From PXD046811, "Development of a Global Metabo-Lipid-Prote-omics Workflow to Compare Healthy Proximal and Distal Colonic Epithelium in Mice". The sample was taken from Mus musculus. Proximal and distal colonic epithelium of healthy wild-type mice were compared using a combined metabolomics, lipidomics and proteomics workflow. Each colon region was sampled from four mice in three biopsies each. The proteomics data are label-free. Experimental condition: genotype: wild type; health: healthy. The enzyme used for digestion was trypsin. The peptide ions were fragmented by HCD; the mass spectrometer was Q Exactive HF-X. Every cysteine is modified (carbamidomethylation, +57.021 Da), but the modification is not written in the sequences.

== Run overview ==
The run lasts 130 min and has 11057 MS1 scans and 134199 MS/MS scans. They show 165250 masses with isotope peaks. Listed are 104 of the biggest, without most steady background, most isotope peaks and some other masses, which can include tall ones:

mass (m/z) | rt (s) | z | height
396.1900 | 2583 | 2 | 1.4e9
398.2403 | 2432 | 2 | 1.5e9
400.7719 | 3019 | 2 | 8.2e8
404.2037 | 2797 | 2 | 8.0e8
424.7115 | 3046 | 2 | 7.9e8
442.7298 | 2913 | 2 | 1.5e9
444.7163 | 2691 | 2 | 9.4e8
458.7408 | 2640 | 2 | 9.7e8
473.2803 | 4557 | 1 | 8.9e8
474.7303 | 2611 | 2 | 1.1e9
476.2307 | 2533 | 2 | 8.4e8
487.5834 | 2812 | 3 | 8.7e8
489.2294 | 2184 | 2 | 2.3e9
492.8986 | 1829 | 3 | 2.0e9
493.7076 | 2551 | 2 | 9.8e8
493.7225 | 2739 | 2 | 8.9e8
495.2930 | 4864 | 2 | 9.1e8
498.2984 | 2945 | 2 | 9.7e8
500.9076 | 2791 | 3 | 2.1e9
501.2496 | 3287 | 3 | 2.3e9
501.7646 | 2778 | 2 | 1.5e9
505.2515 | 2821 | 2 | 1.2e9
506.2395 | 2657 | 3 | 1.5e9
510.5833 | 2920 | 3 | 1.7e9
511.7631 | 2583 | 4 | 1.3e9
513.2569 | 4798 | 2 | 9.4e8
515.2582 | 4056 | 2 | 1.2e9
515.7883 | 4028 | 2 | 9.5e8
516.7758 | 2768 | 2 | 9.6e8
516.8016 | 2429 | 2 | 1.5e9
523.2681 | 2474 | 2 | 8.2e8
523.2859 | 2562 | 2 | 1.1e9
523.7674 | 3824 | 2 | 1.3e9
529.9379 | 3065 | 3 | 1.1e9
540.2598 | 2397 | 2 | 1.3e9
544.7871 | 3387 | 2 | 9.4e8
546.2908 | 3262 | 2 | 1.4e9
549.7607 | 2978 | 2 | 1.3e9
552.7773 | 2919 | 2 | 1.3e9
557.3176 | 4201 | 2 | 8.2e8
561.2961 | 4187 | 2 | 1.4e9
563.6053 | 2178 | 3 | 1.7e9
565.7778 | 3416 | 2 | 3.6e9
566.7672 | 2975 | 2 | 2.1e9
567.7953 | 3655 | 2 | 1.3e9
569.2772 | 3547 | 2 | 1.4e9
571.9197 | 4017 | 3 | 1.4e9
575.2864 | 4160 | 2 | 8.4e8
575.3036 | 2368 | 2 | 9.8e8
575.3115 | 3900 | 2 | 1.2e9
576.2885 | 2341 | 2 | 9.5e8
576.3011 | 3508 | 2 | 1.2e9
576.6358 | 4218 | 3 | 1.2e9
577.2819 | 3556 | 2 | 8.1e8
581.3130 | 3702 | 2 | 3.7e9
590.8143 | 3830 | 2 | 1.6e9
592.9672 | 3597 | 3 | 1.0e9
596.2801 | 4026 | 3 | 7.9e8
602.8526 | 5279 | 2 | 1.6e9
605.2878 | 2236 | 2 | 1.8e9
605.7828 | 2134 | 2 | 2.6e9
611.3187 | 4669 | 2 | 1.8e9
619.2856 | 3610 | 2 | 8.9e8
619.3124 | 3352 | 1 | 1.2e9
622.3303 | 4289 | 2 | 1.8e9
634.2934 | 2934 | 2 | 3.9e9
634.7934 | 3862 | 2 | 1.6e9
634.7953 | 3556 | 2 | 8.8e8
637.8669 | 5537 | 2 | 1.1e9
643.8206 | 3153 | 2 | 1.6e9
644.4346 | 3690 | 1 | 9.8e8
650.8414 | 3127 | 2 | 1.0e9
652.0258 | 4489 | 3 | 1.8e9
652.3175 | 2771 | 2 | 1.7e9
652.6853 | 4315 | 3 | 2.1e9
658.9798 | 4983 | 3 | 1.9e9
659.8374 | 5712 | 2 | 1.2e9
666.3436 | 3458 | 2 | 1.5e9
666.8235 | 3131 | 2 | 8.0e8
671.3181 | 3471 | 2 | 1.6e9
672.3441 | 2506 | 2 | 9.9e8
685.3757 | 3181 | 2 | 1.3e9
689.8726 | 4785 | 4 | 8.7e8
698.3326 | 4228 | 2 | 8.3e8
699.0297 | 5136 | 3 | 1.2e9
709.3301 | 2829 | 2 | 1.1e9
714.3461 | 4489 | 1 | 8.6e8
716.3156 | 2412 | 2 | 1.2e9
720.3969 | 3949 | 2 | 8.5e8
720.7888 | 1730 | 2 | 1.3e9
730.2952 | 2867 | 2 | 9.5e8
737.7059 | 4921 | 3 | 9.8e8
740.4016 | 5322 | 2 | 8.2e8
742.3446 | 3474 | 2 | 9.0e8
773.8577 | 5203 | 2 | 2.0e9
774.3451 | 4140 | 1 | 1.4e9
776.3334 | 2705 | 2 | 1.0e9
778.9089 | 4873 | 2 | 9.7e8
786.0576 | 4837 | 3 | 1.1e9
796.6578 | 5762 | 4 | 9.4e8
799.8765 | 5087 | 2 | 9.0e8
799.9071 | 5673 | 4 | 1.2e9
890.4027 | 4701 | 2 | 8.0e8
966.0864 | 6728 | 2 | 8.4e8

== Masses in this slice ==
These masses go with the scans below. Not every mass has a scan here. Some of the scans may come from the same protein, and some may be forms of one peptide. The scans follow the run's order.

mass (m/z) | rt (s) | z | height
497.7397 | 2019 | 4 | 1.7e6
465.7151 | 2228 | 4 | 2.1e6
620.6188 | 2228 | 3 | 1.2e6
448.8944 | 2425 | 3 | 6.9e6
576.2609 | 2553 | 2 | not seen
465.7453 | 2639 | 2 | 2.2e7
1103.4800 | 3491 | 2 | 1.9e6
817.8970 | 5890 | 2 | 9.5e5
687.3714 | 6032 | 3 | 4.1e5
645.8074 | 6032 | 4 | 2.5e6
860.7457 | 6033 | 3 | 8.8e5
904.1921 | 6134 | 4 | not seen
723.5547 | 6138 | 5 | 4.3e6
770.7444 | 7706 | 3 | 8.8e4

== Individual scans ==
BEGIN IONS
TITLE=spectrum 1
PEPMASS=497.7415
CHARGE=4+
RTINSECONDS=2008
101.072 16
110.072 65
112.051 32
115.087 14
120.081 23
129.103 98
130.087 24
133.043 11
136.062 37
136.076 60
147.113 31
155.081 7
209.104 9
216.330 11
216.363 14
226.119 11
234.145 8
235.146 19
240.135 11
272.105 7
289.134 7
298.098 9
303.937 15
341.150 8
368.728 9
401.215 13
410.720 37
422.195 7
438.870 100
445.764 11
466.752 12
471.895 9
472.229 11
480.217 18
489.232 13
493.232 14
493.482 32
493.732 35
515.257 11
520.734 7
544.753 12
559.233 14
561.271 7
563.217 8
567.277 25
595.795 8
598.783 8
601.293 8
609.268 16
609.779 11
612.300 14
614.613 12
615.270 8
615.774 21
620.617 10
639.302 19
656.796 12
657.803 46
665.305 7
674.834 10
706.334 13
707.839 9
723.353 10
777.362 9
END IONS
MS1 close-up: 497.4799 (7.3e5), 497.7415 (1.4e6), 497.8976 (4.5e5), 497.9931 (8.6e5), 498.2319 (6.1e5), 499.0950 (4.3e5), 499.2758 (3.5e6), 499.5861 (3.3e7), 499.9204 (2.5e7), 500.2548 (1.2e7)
Fragment assignments:
147.113  y1 +K
466.752  y7 2+
595.795  y9 2+ +EE
707.839  y11 2+ +HS
472.229  y11 3+
567.277  y14 3+ +PST
620.617  y15 3+ +C
289.134  b2 +KC
614.613  b15 3+
129.103  y1-H2O
130.087  y1-NH3
272.105  b2-NH3
136.062  b2-H2O 2+
493.232  precursor-H2O 4+
493.482  precursor-NH3 4+
101.072  imm(Q)
110.072  imm(H)
133.043  imm(C(cam))
493.732  precursor-NH3 4+ isotope
ID: KCPSTHSEELRDCIQK
How sure: good, 90%
Source protein: Glutamate--cysteine ligase regulatory subunit (Gclm, O09172)

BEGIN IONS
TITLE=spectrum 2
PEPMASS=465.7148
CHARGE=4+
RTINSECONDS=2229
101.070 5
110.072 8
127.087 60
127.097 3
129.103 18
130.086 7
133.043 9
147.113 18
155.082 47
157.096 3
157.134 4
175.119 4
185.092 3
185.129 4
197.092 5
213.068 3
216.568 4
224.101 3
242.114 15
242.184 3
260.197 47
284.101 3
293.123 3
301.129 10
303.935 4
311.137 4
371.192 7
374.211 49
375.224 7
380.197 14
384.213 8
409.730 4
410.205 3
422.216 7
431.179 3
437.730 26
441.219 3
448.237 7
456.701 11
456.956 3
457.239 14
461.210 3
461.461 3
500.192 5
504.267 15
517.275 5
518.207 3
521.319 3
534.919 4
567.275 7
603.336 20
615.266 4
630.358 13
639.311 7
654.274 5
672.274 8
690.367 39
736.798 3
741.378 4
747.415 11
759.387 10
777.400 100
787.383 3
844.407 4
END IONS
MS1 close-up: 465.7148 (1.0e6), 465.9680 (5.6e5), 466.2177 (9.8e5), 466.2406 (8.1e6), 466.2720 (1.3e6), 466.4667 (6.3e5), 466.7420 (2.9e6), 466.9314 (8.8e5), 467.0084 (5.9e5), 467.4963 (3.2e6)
Fragment assignments:
147.113  y1 +K
410.205  y6 2+
639.311  y10 2+
534.919  y13 3+ +STH
567.275  y14 3+ +P
736.798  b12 2+
129.103  y1-H2O
130.086  y1-NH3
133.043  a1
461.210  precursor-H2O 4+
461.461  precursor-NH3 4+
101.070  imm(Q)
110.072  imm(H)
ID: CPSTHSEELRDCIQK
How sure: good, 90%
Source protein: Glutamate--cysteine ligase regulatory subunit (Gclm, O09172)
Likely interfering peptide: GPSSVEDIK, charge 2, m/z 466.24; its peaks: b2 155.082, b3 242.114, y2 260.197, y3 375.224, y4 504.267, y5 603.336, y6 690.367, y7 777.400

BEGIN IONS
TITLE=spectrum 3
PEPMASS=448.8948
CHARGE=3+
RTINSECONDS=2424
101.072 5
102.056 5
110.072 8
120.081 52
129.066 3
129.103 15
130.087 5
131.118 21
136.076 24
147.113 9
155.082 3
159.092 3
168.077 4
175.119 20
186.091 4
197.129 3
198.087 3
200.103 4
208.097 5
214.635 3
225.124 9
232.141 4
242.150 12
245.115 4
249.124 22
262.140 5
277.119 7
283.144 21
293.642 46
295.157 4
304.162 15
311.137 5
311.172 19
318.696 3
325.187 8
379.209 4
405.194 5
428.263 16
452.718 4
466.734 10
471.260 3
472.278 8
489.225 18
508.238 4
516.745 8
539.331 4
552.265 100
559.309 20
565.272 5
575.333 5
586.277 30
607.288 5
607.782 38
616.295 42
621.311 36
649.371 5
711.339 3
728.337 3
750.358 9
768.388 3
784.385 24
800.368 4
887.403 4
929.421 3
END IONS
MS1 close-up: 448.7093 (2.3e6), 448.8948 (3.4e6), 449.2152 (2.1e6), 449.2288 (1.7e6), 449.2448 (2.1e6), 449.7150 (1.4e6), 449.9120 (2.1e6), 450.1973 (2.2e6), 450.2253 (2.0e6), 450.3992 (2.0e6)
Fragment assignments:
175.119  y1 +R
304.162  y2 +E
295.157  y4 2+ +RE
452.718  y6 2+ +WE
516.745  y7 2+ +Q
552.265  y8 2+ +A
616.295  y9 2+ +Q
242.150  b2 +LQ
887.403  y6-NH3
508.238  y7-NH3 2+
607.288  y9-H2O 2+
607.782  y9-NH3 2+
225.124  b2-NH3
101.072  imm(Q)
102.056  imm(E)
159.092  imm(W)
ID: LQAQWEREER
How sure: firm, 99%
Source protein: Scaffold attachment factor B1 (Safb, D3YXK2)

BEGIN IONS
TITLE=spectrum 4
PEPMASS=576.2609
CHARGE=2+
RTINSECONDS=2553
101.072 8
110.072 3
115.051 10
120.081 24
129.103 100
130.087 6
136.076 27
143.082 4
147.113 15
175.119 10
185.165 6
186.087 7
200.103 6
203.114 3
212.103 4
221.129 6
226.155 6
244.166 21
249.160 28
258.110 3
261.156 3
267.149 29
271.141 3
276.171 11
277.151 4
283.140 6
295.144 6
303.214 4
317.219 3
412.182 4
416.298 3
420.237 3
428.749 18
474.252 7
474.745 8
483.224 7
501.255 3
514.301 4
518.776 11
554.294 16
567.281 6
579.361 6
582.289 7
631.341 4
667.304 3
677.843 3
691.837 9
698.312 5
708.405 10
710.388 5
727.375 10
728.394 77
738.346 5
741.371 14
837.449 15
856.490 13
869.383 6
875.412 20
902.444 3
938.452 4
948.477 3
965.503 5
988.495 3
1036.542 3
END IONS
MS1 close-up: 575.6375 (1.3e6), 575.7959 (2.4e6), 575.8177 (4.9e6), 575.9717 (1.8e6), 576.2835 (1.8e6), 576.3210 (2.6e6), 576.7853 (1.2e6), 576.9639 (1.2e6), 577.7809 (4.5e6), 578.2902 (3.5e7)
Fragment assignments:
175.119  y1 +R
667.304  y5
738.346  y6 +A
869.383  y7 +M
212.103  b2 +NP
283.140  b3 +A
136.076  imm(Y)
ID: NPAMAEYEAR
How sure: good, 90%
Source protein: E3 ubiquitin-protein ligase XIAP (Xiap, Q60989)

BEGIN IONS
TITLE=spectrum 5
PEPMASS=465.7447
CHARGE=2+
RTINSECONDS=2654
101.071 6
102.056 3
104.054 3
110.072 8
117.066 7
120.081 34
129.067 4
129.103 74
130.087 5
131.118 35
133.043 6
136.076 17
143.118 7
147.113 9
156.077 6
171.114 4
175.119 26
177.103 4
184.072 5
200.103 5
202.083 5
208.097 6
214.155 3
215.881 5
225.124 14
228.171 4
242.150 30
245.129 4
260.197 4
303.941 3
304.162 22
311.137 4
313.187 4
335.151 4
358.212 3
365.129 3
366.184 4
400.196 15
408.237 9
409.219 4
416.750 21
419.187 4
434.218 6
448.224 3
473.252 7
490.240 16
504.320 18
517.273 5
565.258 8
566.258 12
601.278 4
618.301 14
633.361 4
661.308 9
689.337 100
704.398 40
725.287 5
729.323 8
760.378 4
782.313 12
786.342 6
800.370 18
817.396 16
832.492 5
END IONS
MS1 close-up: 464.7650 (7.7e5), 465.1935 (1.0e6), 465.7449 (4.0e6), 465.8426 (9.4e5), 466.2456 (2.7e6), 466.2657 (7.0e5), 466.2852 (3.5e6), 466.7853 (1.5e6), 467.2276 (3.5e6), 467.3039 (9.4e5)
Relative to scan 3, this peptide measures about 414.19 Da lighter. Recurring here: that scan's b2, y1 and y2.
Fragment assignments:
175.119  y1 +R
304.162  y2 +E
490.240  y3 +W
618.301  y4 +Q
689.337  y5 +A
817.396  y6 +Q
242.150  b2 +LQ
313.187  b3 +A
601.278  y4-NH3
800.370  y6-NH3
400.196  y6-H2O 2+
225.124  b2-NH3
214.155  a2
101.071  imm(Q)
102.056  imm(E)
ID: LQAQWER
How sure: firm, 99%
Source protein: Scaffold attachment factor B1 (Safb, D3YXK2)
Likely interfering peptide: VKAEPFIK, charge 2, m/z 466.28; its peaks: y1 147.113, b2 228.171, y2 260.197, y4 504.320, y5 633.361, y6 704.398, y7 832.492

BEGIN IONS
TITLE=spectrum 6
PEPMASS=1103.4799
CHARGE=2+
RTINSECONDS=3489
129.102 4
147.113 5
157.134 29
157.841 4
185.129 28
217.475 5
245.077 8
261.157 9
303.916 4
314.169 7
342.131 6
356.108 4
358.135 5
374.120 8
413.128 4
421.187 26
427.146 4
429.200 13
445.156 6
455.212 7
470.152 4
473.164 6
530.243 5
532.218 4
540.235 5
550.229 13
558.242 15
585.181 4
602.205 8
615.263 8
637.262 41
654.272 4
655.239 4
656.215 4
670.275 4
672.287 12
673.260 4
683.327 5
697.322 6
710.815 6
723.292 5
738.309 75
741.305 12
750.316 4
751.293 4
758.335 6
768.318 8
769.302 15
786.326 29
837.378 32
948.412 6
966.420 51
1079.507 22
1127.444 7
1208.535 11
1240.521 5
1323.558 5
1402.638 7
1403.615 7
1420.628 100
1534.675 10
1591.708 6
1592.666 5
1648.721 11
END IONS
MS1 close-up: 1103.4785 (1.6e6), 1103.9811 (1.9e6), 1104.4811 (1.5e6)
Fragment assignments:
147.113  y1 +K
261.157  y2 +N
421.187  y3 +C
550.229  y4 +E
637.262  y5 +S
738.309  y6 +T
837.378  y7 +V
966.420  y8 +E
1079.507  y9 +I
1208.535  y10 +E
1420.628  y12 +PD
710.815  y12 2+
1534.675  y13 +N
1591.708  y14 +G
1648.721  y15 +G
185.129  b2 +AI
314.169  b3 +E
429.200  b4 +D
558.242  b5 +E
615.263  b6 +G
672.287  b7 +G
786.326  b8 +N
1127.444  b11 +PDE
1240.521  b12 +I
129.102  y1-H2O
532.218  y4-H2O
948.412  y8-H2O
1403.615  y12-NH3
540.235  b5-H2O
654.272  b7-H2O
768.318  b8-H2O
769.302  b8-NH3
157.134  a2
530.243  a5
758.335  a8
245.077  ED internal
342.131  PDE internal
356.108  EDE-H2O internal
358.135  EGGN internal
374.120  EDE internal
455.212  PDEI internal
683.327  PDEIEV internal
ID: AIEDEGGNPDEIEVTSECNK
How sure: firm, 99%
Source protein: Scaffold attachment factor B1 (Safb, D3YXK2)

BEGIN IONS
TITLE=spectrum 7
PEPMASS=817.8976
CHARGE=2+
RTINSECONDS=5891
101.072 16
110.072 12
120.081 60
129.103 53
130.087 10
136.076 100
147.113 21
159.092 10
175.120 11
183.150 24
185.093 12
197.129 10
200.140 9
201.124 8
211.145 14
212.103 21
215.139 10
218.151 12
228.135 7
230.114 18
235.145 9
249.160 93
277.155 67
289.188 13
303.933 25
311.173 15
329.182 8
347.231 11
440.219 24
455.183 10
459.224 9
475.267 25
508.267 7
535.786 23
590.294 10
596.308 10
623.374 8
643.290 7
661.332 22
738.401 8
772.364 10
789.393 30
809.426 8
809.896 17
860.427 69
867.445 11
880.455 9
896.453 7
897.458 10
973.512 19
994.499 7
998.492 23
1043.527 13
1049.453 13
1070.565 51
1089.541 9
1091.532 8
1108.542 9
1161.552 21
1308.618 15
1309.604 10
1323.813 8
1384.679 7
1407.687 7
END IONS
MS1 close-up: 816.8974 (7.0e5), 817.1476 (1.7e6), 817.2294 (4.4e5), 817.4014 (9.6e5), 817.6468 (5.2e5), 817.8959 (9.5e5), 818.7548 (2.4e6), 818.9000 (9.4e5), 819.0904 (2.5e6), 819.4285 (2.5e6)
Fragment assignments: no assignments
ID: not identified

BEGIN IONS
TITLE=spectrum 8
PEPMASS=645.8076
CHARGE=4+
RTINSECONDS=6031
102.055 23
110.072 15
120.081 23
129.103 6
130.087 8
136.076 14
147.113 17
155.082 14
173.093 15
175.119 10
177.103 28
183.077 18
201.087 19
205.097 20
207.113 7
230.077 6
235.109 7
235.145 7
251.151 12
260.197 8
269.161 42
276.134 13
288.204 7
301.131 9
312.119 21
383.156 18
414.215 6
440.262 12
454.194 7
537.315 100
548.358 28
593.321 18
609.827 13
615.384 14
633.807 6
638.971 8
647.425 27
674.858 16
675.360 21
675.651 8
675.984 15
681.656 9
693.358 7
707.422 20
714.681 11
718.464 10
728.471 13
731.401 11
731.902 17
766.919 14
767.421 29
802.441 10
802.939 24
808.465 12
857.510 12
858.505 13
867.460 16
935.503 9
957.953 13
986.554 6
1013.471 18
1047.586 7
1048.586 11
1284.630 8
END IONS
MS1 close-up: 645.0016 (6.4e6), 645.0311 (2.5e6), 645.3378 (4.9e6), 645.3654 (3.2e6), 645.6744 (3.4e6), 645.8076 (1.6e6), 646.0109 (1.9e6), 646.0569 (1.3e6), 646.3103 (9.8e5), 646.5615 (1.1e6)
Fragment assignments:
175.119  y1 +R
767.421  y6
957.953  y16 2+
638.971  y16 3+
681.656  y17 3+ +Q
714.681  y18 3+ +V
205.097  b2 +GF
276.134  b3 +A
1013.471  y17-NH3 2+
177.103  a2
102.055  imm(E)
110.072  imm(H)
120.081  imm(F)
136.076  imm(Y)
ID: GFAYVQFEDVRDAEDALHNLDR
How sure: good, 90%
Source protein: Serine/arginine-rich splicing factor 10 (Srsf10, Q9R0U0)
Likely interfering peptide: HILLAVANDEELNQLLK, charge 3, m/z 645.03; its peaks: y1 147.113, b2 251.151, y2 260.197, b5 548.358, y5 615.384, b6 647.425, b7 718.464, y6 728.471, y7 857.510, y8 986.554

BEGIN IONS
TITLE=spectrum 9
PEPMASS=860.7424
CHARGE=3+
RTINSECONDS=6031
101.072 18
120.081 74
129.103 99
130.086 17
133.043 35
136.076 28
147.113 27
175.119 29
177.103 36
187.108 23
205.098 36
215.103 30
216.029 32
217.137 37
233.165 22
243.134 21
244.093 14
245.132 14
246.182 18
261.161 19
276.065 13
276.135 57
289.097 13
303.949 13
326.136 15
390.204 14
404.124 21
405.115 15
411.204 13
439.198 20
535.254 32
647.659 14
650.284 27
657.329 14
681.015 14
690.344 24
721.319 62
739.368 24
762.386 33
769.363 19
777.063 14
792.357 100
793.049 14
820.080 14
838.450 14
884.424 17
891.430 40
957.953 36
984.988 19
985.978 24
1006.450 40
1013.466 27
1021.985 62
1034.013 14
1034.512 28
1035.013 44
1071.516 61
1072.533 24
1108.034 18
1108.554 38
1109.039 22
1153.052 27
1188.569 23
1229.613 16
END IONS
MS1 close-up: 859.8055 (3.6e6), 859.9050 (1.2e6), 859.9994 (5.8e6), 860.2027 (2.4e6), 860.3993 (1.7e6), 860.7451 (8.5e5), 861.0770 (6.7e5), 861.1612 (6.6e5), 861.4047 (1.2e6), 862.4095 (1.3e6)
The same neutral mass as scan 8, at another charge and at about the same time. Shared peaks include scan 8's b2, b3, y1 and y16 2+.
Fragment assignments:
175.119  y1 +R
838.450  y7
762.386  y13 2+
884.424  y15 2+ +ED
957.953  y16 2+ +F
1021.985  y17 2+ +Q
1071.516  y18 2+ +V
1153.052  y19 2+ +Y
1188.569  y20 2+ +A
205.098  b2 +GF
276.135  b3 +A
439.198  b4 +Y
1013.466  y17-NH3 2+
177.103  a2
411.204  a4
101.072  imm(Q)
120.081  imm(F)
136.076  imm(Y)
ID: GFAYVQFEDVRDAEDALHNLDR
How sure: good, 90%
Source protein: Serine/arginine-rich splicing factor 10 (Srsf10, Q9R0U0)
Likely interfering peptide: MIKPFFHSLCDKYSNVVFLEVDVDDCQDVAADCEVK, charge 5, m/z 859.40; its peaks: y1 147.113, b2 245.132, y2 246.182, y4 535.254, y5 650.284, y6 721.319, y7 792.357, y8 891.430, y9 1006.450

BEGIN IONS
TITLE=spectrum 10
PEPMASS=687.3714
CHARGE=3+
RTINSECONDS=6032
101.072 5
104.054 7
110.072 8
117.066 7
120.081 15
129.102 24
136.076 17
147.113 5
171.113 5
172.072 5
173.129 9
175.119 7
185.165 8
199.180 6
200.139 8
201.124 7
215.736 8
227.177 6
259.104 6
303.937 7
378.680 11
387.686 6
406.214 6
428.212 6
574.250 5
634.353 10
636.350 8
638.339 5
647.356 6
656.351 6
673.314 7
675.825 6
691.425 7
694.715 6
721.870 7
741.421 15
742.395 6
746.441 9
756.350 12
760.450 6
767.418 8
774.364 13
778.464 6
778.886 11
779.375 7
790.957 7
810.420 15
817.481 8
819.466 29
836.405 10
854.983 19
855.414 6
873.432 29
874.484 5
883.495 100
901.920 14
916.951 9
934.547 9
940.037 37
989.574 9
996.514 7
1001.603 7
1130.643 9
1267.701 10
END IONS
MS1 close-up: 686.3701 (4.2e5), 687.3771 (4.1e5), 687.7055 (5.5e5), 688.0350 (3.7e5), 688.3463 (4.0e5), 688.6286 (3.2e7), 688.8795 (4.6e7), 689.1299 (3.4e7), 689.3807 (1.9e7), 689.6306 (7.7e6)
Fragment assignments: no assignments
ID: no confident match

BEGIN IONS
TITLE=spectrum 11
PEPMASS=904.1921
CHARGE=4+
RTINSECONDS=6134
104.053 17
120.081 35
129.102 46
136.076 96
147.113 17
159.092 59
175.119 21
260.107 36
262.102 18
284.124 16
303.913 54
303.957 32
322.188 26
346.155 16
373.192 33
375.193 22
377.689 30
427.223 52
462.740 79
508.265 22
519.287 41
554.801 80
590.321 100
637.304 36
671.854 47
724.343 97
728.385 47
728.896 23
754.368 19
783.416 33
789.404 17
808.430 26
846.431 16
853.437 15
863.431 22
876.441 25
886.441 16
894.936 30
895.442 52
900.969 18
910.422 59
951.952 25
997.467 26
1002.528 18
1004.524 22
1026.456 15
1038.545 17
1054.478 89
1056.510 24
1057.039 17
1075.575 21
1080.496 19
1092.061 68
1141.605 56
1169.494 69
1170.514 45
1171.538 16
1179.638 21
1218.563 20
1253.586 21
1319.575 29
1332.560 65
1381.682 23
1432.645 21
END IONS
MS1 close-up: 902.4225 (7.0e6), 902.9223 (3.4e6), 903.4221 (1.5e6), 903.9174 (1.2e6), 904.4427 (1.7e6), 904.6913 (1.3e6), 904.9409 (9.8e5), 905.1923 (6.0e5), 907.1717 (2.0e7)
Fragment assignments:
175.119  y1 +R
322.188  y2 +F
508.265  y3 +W
637.304  y4 +E
724.343  y5 +S
910.422  y6 +W
997.467  y7 +S
1054.478  y8 +G
1169.494  y9 +D
1332.560  y10 +Y
1253.586  y21 2+
754.368  b7
377.689  b7 2+
853.437  b8 +V
427.223  b8 2+
462.740  b9 2+ +A
519.287  b10 2+ +L
554.801  b11 2+ +A
1179.638  b12 +A
590.321  b12 2+
671.854  b13 2+ +Y
728.385  b14 2+ +L
900.969  b17 2+ +CGK
1092.061  b21 2+
1141.605  b22 2+ +V
346.155  CGK internal
120.081  imm(F)
136.076  imm(Y)
159.092  imm(W)
ID: KGVTACHVALAAYLCGKPDVAVYDGSWSEWFR
How sure: firm, 99%
Source protein: Thiosulfate sulfurtransferase (Tst, P52196)

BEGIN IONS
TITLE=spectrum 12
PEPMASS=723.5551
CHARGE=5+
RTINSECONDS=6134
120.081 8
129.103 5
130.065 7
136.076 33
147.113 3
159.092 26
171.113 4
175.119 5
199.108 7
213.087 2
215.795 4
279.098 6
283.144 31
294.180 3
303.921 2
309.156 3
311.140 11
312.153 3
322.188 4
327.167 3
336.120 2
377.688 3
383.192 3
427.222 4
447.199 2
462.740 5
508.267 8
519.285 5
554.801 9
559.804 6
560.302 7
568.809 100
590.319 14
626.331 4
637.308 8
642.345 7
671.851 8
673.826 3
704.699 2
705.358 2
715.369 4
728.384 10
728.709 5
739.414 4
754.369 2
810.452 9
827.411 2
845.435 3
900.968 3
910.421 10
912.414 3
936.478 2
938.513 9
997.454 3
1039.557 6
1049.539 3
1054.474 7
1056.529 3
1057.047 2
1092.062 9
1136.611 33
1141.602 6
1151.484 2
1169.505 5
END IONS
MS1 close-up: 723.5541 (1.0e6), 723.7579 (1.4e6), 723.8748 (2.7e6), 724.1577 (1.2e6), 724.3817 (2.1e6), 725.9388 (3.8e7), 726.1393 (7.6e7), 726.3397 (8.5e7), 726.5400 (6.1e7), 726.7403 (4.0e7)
The same neutral mass as scan 11, in a different charge state and at about the same time. Shared peaks include that scan's y1, y2, y3, y4, y6, y7, y8 and y9.
Fragment assignments:
175.119  y1 +R
322.188  y2 +F
508.267  y3 +W
637.308  y4 +E
910.421  y6 +WS
997.454  y7 +S
1054.474  y8 +G
1169.505  y9 +D
309.156  b6 2+
754.369  b7 +H
377.688  b7 2+
427.222  b8 2+ +V
462.740  b9 2+ +A
519.285  b10 2+ +L
554.801  b11 2+ +A
590.319  b12 2+ +A
671.851  b13 2+ +Y
900.968  b17 2+
1056.529  b20 2+ +PDV
704.699  b20 3+
1092.062  b21 2+ +A
1141.602  b22 2+ +V
447.199  y6-NH3 2+
1151.484  y9-H2O
171.113  VA internal
213.087  PD internal
279.098  YD internal
312.153  PDV internal
336.120  YDG internal
383.192  PDVA internal
120.081  imm(F)
136.076  imm(Y)
159.092  imm(W)
ID: KGVTACHVALAAYLCGKPDVAVYDGSWSEWFR
How sure: firm, 99%
Source protein: Thiosulfate sulfurtransferase (Tst, P52196)

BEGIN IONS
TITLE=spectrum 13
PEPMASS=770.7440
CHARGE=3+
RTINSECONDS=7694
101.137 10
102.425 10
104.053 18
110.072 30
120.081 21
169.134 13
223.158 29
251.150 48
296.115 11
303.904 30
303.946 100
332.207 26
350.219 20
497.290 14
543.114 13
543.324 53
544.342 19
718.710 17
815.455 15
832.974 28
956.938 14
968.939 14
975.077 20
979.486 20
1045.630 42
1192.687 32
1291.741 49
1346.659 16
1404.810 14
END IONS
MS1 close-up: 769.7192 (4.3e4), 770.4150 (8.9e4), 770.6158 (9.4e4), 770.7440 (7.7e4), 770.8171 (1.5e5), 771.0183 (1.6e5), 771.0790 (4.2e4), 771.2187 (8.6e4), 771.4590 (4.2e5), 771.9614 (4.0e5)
Fragment assignments: no assignments
ID: no confident match

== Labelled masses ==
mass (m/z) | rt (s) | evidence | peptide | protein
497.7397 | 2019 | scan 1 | KCPSTHSEELRDCIQK | Gclm
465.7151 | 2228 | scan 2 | CPSTHSEELRDCIQK | Gclm
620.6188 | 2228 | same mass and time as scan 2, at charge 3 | CPSTHSEELRDCIQK | Gclm
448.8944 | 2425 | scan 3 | LQAQWEREER | Safb
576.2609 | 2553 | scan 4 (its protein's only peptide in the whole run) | NPAMAEYEAR | Xiap (rests on one peptide)
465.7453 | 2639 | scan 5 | LQAQWER | Safb
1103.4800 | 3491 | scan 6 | AIEDEGGNPDEIEVTSECNK | Safb
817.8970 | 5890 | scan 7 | no label | -
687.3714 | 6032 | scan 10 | no label | -
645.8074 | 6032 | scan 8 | GFAYVQFEDVRDAEDALHNLDR | Srsf10
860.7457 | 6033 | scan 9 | GFAYVQFEDVRDAEDALHNLDR | Srsf10
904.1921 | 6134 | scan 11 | KGVTACHVALAAYLCGKPDVAVYDGSWSEWFR | Tst
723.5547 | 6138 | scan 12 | KGVTACHVALAAYLCGKPDVAVYDGSWSEWFR | Tst
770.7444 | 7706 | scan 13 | no label | -

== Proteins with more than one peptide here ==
- Scans 1 and 2: 2 peptides of Glutamate--cysteine ligase regulatory subunit (Gclm, O09172). These scans cover residues 34-49 of its 274 residues.
- Scans 3, 5 and 6: 3 peptides of Scaffold attachment factor B1 (Safb, D3YXK2). These scans cover residues 64-83 and 654-663 of its 937 residues.